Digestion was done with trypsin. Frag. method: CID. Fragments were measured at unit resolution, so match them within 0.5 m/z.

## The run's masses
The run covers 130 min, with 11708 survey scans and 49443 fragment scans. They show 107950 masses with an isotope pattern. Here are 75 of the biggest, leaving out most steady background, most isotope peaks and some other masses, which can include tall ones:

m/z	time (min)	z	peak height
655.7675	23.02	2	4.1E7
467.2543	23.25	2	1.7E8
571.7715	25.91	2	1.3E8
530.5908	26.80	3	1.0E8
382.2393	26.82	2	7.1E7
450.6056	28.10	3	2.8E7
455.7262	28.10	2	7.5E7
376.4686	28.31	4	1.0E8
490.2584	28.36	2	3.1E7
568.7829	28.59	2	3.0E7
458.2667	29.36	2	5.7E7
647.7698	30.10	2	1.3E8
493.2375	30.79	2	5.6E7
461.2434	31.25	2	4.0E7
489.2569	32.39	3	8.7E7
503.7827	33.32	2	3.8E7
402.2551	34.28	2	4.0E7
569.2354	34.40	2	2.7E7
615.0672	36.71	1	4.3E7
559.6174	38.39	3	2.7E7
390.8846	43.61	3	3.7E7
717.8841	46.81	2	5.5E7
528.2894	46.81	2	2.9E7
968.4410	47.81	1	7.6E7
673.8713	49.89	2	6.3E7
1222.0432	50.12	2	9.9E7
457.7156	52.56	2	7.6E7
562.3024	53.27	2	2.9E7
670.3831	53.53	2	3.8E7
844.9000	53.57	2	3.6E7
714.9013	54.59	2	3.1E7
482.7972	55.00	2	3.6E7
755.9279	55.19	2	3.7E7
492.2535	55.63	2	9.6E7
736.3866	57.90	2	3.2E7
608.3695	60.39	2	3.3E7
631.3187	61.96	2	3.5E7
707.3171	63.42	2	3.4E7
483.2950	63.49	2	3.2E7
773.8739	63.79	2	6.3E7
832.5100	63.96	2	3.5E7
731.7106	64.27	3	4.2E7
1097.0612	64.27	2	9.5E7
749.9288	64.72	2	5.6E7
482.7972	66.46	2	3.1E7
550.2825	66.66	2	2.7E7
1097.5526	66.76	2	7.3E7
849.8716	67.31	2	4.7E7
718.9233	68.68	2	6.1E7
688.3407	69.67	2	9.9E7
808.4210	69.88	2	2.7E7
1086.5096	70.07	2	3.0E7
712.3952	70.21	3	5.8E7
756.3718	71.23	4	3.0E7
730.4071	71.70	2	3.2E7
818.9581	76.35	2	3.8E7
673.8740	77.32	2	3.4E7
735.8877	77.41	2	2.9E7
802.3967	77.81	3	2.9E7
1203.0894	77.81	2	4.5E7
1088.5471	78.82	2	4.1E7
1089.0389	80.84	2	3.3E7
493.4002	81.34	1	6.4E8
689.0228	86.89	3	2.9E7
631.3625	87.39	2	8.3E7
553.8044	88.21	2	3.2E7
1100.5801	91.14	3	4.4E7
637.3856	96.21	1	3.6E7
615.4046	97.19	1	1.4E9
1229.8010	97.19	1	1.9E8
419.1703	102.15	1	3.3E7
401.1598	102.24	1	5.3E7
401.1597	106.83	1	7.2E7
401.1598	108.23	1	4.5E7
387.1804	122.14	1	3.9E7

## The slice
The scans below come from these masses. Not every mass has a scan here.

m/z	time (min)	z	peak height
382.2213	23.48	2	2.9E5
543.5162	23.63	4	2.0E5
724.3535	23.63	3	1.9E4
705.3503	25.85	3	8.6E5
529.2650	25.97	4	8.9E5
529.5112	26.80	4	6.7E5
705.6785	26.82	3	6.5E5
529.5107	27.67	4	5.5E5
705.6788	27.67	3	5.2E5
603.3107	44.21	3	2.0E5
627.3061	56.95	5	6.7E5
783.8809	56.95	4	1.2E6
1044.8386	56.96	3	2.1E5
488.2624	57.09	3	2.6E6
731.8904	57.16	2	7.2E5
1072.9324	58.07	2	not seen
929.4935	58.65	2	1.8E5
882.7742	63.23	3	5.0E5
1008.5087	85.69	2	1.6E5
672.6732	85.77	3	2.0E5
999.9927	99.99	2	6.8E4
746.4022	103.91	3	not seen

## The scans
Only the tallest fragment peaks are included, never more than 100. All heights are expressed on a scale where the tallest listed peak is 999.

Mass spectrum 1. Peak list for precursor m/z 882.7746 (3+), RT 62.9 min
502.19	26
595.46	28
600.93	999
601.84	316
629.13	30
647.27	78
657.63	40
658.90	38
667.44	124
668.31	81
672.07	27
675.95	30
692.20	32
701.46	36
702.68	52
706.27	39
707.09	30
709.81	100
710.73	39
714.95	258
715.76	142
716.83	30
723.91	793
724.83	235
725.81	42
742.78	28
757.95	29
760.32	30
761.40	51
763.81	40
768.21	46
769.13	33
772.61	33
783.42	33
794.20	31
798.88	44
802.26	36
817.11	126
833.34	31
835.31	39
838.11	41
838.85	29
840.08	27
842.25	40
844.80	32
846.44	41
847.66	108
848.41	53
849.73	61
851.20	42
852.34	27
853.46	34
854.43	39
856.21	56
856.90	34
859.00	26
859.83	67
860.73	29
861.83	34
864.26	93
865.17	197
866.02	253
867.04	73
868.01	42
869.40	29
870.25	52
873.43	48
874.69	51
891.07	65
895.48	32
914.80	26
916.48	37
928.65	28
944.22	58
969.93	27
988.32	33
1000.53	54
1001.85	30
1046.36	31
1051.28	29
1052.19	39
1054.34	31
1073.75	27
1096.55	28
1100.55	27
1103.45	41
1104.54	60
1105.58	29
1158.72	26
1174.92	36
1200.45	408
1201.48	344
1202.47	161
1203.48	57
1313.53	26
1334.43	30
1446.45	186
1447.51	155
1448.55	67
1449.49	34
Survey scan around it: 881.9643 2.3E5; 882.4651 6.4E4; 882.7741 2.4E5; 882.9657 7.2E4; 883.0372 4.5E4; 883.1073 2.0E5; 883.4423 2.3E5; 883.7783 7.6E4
Interpretation: LREEPNTSDQYLPPFVIVDDNGK
Chance of being right: 0.90
Could also be: none
Assignments:
| m/z | ion |
|---|---|
| 600.93 | y11^2 |
| 723.91 | b12^2 |
| 1200.45 | y11 |
| 1201.48 | y11 isotope |
| 714.95 | b12-H2O^2 |
| 1446.45 | b12 |
| 1447.51 | b12 isotope |
| 667.44 | b11^2 |
| 647.27 | y6 |
| 1103.45 | y10 |
| 760.32 | y7 |

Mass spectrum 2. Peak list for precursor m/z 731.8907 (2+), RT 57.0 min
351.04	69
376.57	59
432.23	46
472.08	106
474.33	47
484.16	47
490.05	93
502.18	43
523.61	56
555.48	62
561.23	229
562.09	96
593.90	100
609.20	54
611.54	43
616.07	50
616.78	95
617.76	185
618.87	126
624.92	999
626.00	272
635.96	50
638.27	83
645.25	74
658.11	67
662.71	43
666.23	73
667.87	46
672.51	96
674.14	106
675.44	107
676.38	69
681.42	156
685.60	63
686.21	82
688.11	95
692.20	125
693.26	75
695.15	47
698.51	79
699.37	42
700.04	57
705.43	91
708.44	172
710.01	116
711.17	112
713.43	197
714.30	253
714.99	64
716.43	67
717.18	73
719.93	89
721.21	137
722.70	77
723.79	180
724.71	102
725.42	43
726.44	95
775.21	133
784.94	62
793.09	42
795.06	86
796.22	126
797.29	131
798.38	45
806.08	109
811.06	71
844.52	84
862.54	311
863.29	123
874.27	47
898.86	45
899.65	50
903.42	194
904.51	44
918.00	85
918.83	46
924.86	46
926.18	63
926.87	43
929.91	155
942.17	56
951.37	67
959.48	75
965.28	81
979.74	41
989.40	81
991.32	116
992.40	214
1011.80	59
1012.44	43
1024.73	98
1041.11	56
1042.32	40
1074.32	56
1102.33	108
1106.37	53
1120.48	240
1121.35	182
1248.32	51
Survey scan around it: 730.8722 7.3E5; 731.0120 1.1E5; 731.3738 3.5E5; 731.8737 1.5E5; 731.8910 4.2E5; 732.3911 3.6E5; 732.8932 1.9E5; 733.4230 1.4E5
Interpretation: TIKEEGLMSLWR
Chance of being right: 0.99
Could also be: none
Assignments:
| m/z | ion |
|---|---|
| 624.92 | y10^2 |
| 862.54 | y7 |
| 1120.48 | y9 |
| 561.23 | y4 |
| 1121.35 | y9 isotope |
| 681.42 | y11^2 |
| 692.20 | y5 |
| 991.32 | y8 |
| 1102.33 | b10 or y9-H2O |
| 472.08 | b4 |
| 562.09 | y4 isotope |
| 989.40 | b9 |
| 474.33 | y3 |

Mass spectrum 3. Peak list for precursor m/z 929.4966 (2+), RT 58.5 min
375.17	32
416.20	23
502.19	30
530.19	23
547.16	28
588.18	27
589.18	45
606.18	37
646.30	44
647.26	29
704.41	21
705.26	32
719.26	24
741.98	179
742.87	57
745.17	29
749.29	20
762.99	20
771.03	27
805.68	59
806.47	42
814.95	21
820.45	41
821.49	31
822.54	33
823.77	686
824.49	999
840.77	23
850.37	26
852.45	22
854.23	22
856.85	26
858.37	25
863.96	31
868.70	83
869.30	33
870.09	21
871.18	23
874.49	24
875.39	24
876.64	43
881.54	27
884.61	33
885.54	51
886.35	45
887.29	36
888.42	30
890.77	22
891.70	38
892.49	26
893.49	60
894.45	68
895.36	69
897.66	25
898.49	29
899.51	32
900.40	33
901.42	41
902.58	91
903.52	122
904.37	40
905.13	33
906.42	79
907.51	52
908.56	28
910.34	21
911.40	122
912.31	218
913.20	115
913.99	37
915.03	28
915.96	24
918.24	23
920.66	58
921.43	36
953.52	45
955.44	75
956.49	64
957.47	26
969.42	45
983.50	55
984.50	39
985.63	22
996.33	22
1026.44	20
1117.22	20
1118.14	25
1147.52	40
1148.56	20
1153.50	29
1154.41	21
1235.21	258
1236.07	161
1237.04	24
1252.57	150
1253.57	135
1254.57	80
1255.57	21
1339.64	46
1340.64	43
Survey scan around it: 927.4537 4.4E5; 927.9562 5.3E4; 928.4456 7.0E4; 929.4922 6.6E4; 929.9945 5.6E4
Interpretation: FAVSNSPEAPLVVATPMK
Chance of being right: 0.90
Could also be: none
Assignments:
| m/z | ion |
|---|---|
| 1252.57 | y12 |
| 1253.57 | y12 isotope |
| 903.52 | b9 |
| 955.44 | y9 |
| 1339.64 | y13 |
| 589.18 | b6-NH3 |
| 646.30 | y6 |
| 1340.64 | y13 isotope |
| 904.37 | b9 isotope |
| 606.18 | b6 |
| 375.17 | y3 |
| 502.19 | b5-NH3 |
| 547.16 | y5 |
| 588.18 | b6-H2O |
| 858.37 | y8 |
| 530.19 | y5-NH3 |
| 1026.44 | y10 |

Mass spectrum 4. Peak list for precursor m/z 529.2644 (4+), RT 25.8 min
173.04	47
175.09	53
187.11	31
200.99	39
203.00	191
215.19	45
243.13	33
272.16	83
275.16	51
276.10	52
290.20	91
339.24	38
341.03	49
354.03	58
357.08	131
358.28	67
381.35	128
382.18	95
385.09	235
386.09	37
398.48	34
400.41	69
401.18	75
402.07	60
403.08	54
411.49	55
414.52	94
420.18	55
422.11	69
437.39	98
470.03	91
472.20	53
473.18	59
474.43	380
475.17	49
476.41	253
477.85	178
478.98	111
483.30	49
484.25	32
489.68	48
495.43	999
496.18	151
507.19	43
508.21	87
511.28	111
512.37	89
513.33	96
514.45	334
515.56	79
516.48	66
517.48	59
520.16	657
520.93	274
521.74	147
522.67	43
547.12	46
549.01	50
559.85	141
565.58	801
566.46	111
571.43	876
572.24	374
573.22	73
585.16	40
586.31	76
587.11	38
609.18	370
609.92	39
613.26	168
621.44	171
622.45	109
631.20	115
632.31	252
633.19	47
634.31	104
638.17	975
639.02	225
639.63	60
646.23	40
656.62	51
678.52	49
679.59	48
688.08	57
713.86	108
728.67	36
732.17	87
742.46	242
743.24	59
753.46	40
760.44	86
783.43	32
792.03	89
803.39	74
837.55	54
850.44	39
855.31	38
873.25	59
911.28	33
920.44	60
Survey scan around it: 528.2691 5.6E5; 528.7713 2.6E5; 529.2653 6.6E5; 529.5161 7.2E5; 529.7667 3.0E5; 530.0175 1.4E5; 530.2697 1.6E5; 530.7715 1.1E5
Interpretation: SDSLEVGNAVNPKPSDNDKK
Chance of being right: 0.99
Could also be: none
Assignments:
| m/z | ion |
|---|---|
| 495.43 | y14^3 |
| 638.17 | y18^3 |
| 571.43 | y16^3 |
| 609.18 | y17^3 |
| 476.41 | y13^3 |
| 742.46 | y14^2 |
| 385.09 | b4-H2O |
| 203.00 | b2 |
| 477.85 | b10-H2O^2 |
| 621.44 | y11^2 |
| 613.26 | b6-H2O |
| 631.20 | b6 |
| 713.86 | y13^2 |
| 290.20 | b3 |
| 792.03 | y15^2 |
| 272.16 | b3-H2O |
| 803.39 | y7 |
| 873.25 | b9 |
| 175.09 | a2 |
| 275.16 | y2 |
| 386.09 | b4-H2O isotope |

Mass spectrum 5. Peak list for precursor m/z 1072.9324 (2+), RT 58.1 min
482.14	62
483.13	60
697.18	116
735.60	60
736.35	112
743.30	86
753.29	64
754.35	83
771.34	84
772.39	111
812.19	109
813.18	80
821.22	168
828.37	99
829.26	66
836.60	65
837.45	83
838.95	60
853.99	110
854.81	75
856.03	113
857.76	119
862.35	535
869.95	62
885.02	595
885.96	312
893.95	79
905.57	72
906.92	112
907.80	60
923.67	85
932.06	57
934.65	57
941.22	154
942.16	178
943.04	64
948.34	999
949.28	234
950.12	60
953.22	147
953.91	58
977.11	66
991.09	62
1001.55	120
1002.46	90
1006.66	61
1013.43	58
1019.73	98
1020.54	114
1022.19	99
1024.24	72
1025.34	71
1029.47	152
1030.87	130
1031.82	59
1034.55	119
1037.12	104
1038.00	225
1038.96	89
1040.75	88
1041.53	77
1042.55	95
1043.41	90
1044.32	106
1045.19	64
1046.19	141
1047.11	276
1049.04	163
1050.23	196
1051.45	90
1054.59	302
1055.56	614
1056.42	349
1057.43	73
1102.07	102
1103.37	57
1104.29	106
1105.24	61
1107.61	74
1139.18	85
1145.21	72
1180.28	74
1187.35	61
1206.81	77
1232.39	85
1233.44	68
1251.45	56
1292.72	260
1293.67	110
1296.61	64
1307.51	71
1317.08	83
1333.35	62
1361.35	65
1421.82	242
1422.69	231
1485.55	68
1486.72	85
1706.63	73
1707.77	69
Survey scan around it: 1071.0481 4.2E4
Interpretation: FNDEFMEQYEDSQGYSR
Chance of being right: 0.90
Could also be: none
Assignments:
| m/z | ion |
|---|---|
| 885.02 | y14^2 |
| 941.22 | y8 |
| 697.18 | y6 |
| 812.19 | y7 |
| 1104.29 | y9 |
| 1232.39 | y10 |
| 1024.24 | b8-NH3 |
| 1233.44 | y10 isotope |
| 482.14 | y4 |
| 1333.35 | b10 |
| 1187.35 | b9-NH3 |
| 1105.24 | y9 isotope |
| 1013.43 | a8 |

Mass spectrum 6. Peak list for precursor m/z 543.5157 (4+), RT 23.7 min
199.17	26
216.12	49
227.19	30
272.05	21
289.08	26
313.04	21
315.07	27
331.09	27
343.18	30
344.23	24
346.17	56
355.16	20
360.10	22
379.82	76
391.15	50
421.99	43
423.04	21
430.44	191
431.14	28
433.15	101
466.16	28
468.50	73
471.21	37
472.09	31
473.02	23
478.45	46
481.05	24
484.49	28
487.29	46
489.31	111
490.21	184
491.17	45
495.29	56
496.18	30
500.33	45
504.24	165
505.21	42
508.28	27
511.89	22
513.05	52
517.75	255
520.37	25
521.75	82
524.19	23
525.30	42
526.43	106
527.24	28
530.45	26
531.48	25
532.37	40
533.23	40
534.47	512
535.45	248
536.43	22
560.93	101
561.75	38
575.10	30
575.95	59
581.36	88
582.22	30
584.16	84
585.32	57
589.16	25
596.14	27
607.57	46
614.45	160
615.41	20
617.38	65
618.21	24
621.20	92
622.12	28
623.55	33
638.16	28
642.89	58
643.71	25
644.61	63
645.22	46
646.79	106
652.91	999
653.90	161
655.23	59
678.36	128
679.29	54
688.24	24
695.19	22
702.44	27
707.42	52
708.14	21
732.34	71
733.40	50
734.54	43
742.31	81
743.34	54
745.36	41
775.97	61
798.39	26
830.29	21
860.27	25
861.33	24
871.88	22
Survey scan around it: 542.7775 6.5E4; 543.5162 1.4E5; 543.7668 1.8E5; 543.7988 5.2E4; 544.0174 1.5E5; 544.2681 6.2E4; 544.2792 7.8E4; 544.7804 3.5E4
Interpretation: SKDVEEQAAKPTEHMVSER
Chance of being right: 0.99
Could also be: none
Assignments:
| m/z | ion |
|---|---|
| 652.91 | y17^3 |
| 534.47 | y9-H2O^2 or b10-H2O^2 |
| 517.75 | b14^3 |
| 430.44 | b4 |
| 490.21 | y4 |
| 614.45 | y16^3 |
| 678.36 | y12^2 |
| 621.20 | y5 |
| 581.36 | y15^3 |
| 742.31 | y13^2 |
| 391.15 | y3 |
| 216.12 | b2 |
| 491.17 | y4 isotope |
| 622.12 | y5 isotope |
| 331.09 | b3 |
| 688.24 | b6 |

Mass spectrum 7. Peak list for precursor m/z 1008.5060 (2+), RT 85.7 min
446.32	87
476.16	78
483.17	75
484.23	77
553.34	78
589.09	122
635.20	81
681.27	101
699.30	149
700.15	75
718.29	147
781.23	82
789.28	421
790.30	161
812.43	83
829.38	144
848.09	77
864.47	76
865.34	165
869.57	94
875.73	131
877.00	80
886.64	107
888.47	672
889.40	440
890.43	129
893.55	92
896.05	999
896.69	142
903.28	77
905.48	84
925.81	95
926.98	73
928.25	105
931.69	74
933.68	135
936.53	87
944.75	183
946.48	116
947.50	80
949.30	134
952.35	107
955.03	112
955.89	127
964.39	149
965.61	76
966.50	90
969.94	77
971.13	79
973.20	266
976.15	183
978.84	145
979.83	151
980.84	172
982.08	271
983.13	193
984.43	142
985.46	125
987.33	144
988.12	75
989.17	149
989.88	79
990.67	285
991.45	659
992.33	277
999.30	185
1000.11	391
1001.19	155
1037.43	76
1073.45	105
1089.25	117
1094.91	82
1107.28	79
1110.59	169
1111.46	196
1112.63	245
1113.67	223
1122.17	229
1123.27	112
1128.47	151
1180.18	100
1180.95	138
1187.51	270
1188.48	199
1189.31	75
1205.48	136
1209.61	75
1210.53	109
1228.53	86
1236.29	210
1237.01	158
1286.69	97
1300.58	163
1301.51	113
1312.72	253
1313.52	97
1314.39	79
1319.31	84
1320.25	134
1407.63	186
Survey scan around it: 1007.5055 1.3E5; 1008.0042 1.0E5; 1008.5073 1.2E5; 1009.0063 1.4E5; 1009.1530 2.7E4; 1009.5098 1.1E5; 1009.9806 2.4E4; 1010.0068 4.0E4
Interpretation: QLEESEIDAIVAEIEAEK
Chance of being right: 0.99
Could also be: none
Assignments:
| m/z | ion |
|---|---|
| 888.47 | y8 |
| 889.40 | y8 isotope |
| 789.28 | y7 |
| 1187.51 | y11 |
| 1188.48 | y11 isotope |
| 1111.46 | b10-NH3 |
| 1300.58 | y12 |
| 790.30 | y7 isotope |
| 1128.47 | b10 |
| 699.30 | b6-NH3 |
| 718.29 | y6 |
| 829.38 | b7 |
| 589.09 | y5 |
| 1301.51 | y12 isotope |
| 1210.53 | b11-NH3 |
| 812.43 | b7-NH3 |
| 476.16 | y4 |
| 1209.61 | b11-H2O |
| 700.15 | b6-NH3 isotope |
| 483.17 | b4-NH3 |

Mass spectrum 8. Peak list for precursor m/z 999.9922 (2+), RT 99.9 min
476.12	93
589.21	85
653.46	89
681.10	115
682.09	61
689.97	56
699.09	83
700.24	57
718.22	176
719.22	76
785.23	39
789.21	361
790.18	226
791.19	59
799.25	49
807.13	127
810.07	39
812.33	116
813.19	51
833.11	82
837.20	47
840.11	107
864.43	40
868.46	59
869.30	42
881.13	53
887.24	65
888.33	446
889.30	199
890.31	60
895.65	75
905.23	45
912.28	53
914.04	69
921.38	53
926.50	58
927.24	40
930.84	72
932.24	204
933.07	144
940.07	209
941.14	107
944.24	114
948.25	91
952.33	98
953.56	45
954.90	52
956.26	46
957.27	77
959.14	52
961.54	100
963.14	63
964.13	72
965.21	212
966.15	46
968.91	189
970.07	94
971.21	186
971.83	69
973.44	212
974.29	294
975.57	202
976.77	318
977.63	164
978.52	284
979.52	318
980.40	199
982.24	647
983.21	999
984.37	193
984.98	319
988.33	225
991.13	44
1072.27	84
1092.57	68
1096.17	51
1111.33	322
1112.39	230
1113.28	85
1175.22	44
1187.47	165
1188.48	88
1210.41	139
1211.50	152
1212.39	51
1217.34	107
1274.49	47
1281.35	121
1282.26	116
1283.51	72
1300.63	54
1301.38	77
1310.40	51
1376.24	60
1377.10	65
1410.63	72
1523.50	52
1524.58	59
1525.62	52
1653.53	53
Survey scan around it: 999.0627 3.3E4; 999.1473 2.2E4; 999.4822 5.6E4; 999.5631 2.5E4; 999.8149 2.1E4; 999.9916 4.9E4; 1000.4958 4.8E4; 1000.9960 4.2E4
Relative to scan 7, this peptide measures about 17.03 Da lighter. Shared peaks include that scan's y4, y5, y6, y7, y8, y11 and y12. Shifted by that mass: scan 7's b7 to 812.33, b10 to 1111.33.
Interpretation: [-17.0265]-QLEESEIDAIVAEIEAEK
Chance of being right: 0.99
Could also be: none
Assignments:
| m/z | ion |
|---|---|
| 888.33 | y8 |
| 789.21 | y7 |
| 1111.33 | b10 |
| 1112.39 | b10 isotope |
| 790.18 | y7 isotope |
| 889.30 | y8 isotope |
| 718.22 | y6 |
| 1187.47 | y11 |
| 1210.41 | b11 |
| 1281.35 | b12 |
| 812.33 | b7 |
| 1282.26 | b12 isotope |
| 681.10 | b6-H2O |
| 476.12 | y4 |
| 1188.48 | y11 isotope |
| 589.21 | y5 |
| 699.09 | b6 |
| 719.22 | y6 isotope |
| 1410.63 | b13 |
| 1283.51 | y12-NH3 |
| 1524.58 | b14 isotope |
| 1300.63 | y12 |
| 1523.50 | b14 |
| 813.19 | b7 isotope |
| 927.24 | b8 |

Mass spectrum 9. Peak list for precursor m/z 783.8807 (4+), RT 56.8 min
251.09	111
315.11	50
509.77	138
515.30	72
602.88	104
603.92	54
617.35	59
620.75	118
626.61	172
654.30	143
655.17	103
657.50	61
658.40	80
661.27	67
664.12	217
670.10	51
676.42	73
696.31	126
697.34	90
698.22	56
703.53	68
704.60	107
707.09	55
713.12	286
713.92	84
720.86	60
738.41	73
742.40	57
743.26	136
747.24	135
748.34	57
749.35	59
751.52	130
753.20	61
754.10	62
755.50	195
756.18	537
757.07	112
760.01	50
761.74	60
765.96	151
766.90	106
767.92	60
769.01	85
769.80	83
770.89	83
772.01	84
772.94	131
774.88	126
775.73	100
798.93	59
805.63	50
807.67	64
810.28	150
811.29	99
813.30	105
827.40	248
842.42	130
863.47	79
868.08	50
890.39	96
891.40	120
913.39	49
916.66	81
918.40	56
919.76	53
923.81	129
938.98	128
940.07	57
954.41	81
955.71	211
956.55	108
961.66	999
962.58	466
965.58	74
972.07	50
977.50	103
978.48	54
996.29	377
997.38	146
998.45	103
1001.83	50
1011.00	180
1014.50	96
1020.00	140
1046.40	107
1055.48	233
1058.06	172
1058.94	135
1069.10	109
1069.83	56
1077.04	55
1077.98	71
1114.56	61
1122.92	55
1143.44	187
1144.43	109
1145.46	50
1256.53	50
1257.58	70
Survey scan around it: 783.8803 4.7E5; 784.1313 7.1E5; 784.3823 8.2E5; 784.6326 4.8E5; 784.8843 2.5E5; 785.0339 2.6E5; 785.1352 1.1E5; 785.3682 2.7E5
Interpretation: IHNC[+57.0215]EVHQGEFGKPGSVIFWNYTLDGK
Chance of being right: 0.99
Could also be: none
Assignments:
| m/z | ion |
|---|---|
| 961.66 | y25^3 |
| 996.29 | y8 |
| 664.12 | b18^3 |
| 1143.44 | y9 |
| 1058.06 | y19^2 |
| 810.28 | y7 |
| 997.38 | y8 isotope |
| 654.30 | b5 |
| 509.77 | b8^2 |
| 938.98 | b17^2 or b24^3 |
| 696.31 | y6 |
| 891.40 | y16^2 |
| 251.09 | b2 |
| 1069.10 | b19^2 |
| 1144.43 | y9 isotope |
| 602.88 | b10^2 |
| 811.29 | y7 isotope |
| 890.39 | b7 |
| 769.01 | b13^2 |
| 753.20 | b6 |
| 798.93 | y14^2 |
| 1256.53 | y10 |

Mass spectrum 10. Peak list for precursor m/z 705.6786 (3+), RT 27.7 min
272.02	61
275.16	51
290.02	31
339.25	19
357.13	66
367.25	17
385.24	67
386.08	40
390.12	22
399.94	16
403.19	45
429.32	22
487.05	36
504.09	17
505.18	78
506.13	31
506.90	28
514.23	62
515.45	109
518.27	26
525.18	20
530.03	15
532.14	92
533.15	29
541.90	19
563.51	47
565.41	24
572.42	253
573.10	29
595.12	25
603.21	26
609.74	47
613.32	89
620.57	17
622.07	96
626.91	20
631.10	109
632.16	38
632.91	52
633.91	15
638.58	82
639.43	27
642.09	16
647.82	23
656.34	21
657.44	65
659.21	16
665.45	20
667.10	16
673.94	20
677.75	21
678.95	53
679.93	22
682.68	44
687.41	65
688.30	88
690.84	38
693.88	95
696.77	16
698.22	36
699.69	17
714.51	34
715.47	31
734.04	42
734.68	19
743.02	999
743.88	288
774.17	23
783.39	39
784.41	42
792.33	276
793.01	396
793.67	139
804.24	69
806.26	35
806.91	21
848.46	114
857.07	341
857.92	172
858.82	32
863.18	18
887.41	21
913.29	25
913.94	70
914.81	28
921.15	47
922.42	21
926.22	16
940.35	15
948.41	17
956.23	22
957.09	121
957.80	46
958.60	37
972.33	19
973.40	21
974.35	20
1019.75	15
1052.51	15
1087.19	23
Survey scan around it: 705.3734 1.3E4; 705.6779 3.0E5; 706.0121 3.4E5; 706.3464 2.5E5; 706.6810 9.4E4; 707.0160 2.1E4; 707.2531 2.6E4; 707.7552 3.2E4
Against scan 4, the neutral mass is about 0.99 Da heavier. Shared peaks include scan 4's b3, b6, y2, y15^2 and y18^3.
Interpretation: SDSLEVGNAVNPKPSDN[+0.9840]DKK
Chance of being right: 0.95
Could also be: none
Assignments:
| m/z | ion |
|---|---|
| 743.02 | y14^2 |
| 857.07 | y16^2 |
| 792.33 | y15^2 |
| 572.42 | y10^2 |
| 957.09 | y18^2 |
| 515.45 | y9^2 |
| 631.10 | b6 |
| 622.07 | y11^2 |
| 532.14 | b5 |
| 688.30 | b7 |
| 638.58 | y18^3 |
| 505.18 | y4 |
| 804.24 | y7 |
| 272.02 | b3-H2O |
| 275.16 | y2 |
| 403.19 | b4 |
| 632.16 | b6 isotope |
| 290.02 | b3 |
| 506.13 | y4 isotope |
| 533.15 | b5 isotope |
| 390.12 | y3 |

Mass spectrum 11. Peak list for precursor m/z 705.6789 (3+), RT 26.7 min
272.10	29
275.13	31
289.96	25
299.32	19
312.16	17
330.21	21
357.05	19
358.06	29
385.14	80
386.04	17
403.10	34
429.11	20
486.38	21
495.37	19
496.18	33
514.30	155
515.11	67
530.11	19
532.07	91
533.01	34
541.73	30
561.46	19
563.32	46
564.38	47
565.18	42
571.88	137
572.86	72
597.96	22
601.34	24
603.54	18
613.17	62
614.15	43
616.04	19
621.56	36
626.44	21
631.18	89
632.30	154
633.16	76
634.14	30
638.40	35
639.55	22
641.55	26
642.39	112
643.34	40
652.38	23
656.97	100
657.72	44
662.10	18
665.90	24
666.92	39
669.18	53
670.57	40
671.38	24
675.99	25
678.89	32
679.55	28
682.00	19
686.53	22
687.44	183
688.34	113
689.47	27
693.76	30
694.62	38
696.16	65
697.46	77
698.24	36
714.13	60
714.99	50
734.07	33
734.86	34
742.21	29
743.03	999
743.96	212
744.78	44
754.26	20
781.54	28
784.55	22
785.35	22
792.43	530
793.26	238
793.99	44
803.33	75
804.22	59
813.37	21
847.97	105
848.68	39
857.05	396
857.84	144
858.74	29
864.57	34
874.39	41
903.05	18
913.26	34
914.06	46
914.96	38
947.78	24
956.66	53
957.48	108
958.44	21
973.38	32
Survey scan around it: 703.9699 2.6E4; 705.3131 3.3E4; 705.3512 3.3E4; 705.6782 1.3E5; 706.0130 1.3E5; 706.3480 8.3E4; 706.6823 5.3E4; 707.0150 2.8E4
The same precursor as scan 10. A modification may sit on another residue here, which would move the fragments between the two sites. Recurring here: that scan's b4, b5, b6, y2, y14^2, y15^2, y16^2 and y18^2.
Interpretation: SDSLEVGN[+0.9840]AVNPKPSDNDKK
Chance of being right: 0.95
Could also be: none
Assignments:
| m/z | ion |
|---|---|
| 743.03 | y14^2 |
| 792.43 | y15^2 |
| 857.05 | y16^2 |
| 514.30 | b5-H2O |
| 571.88 | y10^2 or y16^3 |
| 957.48 | y18^2 |
| 847.97 | y16-H2O^2 |
| 656.97 | y12^2 or b13^2 |
| 532.07 | b5 |
| 631.18 | b6 |
| 385.14 | b4-H2O |
| 515.11 | b5-H2O isotope |
| 874.39 | b9 |
| 403.10 | b4 |
| 533.01 | b5 isotope |
| 973.38 | b10 |
| 275.13 | y2 |
| 289.96 | b3 |
| 386.04 | b4-H2O isotope |

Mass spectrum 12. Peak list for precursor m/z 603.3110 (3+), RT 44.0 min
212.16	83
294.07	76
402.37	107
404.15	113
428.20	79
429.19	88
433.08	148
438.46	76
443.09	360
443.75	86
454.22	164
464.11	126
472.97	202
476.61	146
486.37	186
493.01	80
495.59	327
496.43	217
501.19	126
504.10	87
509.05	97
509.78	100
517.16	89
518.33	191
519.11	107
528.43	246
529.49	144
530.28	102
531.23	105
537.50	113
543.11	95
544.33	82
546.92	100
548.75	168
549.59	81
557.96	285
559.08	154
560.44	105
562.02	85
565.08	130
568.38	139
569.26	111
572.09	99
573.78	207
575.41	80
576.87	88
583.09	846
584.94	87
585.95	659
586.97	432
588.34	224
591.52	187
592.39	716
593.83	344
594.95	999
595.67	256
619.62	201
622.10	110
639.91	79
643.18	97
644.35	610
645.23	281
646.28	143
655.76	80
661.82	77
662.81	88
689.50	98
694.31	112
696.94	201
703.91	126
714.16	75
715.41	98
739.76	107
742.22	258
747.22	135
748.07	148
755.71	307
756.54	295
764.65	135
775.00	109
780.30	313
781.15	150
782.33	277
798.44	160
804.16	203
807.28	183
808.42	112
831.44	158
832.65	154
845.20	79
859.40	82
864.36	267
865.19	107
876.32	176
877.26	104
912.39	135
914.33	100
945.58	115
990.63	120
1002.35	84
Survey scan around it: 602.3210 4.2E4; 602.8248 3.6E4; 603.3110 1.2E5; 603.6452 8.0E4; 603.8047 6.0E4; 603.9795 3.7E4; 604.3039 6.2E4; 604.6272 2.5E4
Interpretation: LMHALQYSGYGGGAAALK
Chance of being right: 0.99
Could also be: none
Assignments:
| m/z | ion |
|---|---|
| 583.09 | b10^2 |
| 644.35 | y8 |
| 645.23 | y8 isotope |
| 782.33 | y16^2 |
| 864.36 | y10 |
| 807.28 | y9 |
| 831.44 | b17^2 |
| 703.91 | b14^2 |
| 501.19 | b9^2 |
| 404.15 | y9^2 |
| 808.42 | y9 isotope |
| 694.31 | b6 |
| 865.19 | y10 isotope |
| 429.19 | b7^2 |
| 639.91 | b12^2 |
| 294.07 | y7^2 |
| 714.16 | y15^2 |

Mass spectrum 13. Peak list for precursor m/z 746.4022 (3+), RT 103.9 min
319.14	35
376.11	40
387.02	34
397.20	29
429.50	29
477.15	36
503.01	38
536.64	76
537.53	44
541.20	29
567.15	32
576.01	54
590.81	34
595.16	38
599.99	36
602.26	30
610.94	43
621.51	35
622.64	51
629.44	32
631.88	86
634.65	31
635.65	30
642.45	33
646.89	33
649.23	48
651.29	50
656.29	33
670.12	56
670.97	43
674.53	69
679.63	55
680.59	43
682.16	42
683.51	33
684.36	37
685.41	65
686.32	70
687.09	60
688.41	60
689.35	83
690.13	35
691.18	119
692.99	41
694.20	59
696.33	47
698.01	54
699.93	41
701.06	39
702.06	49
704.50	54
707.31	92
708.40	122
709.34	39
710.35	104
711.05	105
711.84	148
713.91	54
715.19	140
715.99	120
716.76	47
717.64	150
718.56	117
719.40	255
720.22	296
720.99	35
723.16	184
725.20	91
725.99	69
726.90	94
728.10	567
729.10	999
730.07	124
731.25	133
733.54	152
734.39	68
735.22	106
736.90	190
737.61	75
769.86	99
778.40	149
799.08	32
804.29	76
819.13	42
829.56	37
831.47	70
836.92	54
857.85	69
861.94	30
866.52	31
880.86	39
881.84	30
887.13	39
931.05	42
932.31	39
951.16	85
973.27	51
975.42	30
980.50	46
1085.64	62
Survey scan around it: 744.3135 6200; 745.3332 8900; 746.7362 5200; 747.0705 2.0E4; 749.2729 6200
Interpretation: LFNMINELPTIFEVVTGTAK
Chance of being right: 0.90
Could also be: none
Assignments:
| m/z | ion |
|---|---|
| 733.54 | b6 |
| 717.64 | b12^2 |
| 708.40 | b12-H2O^2 |
| 631.88 | y12^2 |
| 951.16 | b17-H2O^2 |
| 734.39 | b6 isotope |
| 319.14 | y3 |
| 975.42 | b8 |

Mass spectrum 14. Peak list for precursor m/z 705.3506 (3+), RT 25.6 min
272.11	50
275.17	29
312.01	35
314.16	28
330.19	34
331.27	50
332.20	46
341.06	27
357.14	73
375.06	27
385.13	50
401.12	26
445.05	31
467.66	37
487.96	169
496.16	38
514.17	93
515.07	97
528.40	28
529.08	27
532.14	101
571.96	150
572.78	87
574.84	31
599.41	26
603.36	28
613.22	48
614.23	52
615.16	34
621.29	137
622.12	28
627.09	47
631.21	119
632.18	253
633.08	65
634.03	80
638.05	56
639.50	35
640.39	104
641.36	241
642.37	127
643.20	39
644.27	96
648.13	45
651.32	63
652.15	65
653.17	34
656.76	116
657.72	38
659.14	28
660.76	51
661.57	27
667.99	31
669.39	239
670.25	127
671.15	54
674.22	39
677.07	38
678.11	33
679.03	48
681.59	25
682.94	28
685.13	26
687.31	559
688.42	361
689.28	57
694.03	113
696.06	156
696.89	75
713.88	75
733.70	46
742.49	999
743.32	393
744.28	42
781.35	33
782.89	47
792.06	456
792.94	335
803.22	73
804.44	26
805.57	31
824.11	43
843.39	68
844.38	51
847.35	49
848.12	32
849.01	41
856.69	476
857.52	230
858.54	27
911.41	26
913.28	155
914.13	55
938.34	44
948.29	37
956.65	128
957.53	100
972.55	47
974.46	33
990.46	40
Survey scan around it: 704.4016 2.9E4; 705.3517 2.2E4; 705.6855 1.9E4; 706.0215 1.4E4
The same neutral mass as scan 4, in a different charge state and at about the same time. The peaks in common include scan 4's b6, y2, y11^2, y14^2 and y15^2.
Interpretation: SDSLEVGNAVNPKPSDNDKK
Chance of being right: 0.99
Could also be: none
Assignments:
| m/z | ion |
|---|---|
| 742.49 | y14^2 |
| 856.69 | y16^2 |
| 792.06 | y15^2 |
| 696.06 | b14-H2O^2 |
| 913.28 | y17^2 or y8-H2O |
| 571.96 | y10^2 |
| 621.29 | y11^2 |
| 956.65 | y18^2 |
| 631.21 | b6 |
| 532.14 | b5 |
| 514.17 | b5-H2O |
| 972.55 | b10 |
| 275.17 | y2 |

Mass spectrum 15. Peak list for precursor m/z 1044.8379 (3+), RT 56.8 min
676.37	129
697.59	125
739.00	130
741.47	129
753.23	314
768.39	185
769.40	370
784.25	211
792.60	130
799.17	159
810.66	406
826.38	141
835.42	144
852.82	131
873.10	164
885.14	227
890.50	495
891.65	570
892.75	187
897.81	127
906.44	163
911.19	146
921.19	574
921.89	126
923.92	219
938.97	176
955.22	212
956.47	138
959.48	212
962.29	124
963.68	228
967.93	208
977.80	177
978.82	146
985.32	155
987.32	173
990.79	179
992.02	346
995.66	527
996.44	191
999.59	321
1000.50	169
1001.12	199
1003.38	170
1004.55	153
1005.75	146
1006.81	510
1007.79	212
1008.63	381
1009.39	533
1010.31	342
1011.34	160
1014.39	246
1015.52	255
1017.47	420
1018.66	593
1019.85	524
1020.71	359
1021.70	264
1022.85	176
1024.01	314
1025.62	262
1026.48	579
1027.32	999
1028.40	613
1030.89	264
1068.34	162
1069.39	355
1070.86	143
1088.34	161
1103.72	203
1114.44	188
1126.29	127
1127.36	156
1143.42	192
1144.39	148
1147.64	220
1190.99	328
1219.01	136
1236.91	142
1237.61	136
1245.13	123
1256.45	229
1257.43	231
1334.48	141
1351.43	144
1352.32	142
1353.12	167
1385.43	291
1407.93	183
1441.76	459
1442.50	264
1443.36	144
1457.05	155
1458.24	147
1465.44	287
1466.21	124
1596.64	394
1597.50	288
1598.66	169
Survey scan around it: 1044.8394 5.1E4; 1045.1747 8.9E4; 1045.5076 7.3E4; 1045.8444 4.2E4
Same neutral mass as scan 9, at another charge and at about the same time. The peaks in common include that scan's b6, b7, b19^2, y7, y14^2 and y16^2.
Interpretation: IHNC[+57.0215]EVHQGEFGKPGSVIFWNYTLDGK
Chance of being right: 0.99
Could also be: none
Assignments:
| m/z | ion |
|---|---|
| 1018.66 | b8 |
| 891.65 | y16^2 |
| 995.66 | b18^2 |
| 890.50 | b7 |
| 1441.76 | y25^2 |
| 810.66 | y7 |
| 1069.39 | b19^2 |
| 1190.99 | y21^2 |
| 753.23 | b6 |
| 1465.44 | b25^2 |
| 1407.93 | b24^2 |
| 938.97 | b17^2 or b24^3 |
| 799.17 | y14^2 |
| 676.37 | b11^2 |

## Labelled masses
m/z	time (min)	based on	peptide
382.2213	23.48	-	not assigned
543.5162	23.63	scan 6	SKDVEEQAAKPTEHMVSER
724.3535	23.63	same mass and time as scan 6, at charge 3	SKDVEEQAAKPTEHMVSER
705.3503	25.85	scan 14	SDSLEVGNAVNPKPSDNDKK
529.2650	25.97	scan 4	SDSLEVGNAVNPKPSDNDKK
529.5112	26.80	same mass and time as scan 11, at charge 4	SDSLEVGN[+0.9840]AVNPKPSDNDKK
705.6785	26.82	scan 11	SDSLEVGN[+0.9840]AVNPKPSDNDKK
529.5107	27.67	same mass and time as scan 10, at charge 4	SDSLEVGNAVNPKPSDN[+0.9840]DKK
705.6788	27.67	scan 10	SDSLEVGNAVNPKPSDN[+0.9840]DKK
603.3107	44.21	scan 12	LMHALQYSGYGGGAAALK
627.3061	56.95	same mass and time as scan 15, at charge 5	IHNC[+57.0215]EVHQGEFGKPGSVIFWNYTLDGK
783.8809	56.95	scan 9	IHNC[+57.0215]EVHQGEFGKPGSVIFWNYTLDGK
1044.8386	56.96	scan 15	IHNC[+57.0215]EVHQGEFGKPGSVIFWNYTLDGK
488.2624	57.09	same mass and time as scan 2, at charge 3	TIKEEGLMSLWR
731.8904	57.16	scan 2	TIKEEGLMSLWR
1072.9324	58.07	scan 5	FNDEFMEQYEDSQGYSR
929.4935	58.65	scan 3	FAVSNSPEAPLVVATPMK
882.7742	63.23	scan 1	LREEPNTSDQYLPPFVIVDDNGK
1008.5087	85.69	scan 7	QLEESEIDAIVAEIEAEK
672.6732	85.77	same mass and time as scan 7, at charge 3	QLEESEIDAIVAEIEAEK
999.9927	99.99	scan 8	[-17.0265]-QLEESEIDAIVAEIEAEK
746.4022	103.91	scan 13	LFNMINELPTIFEVVTGTAK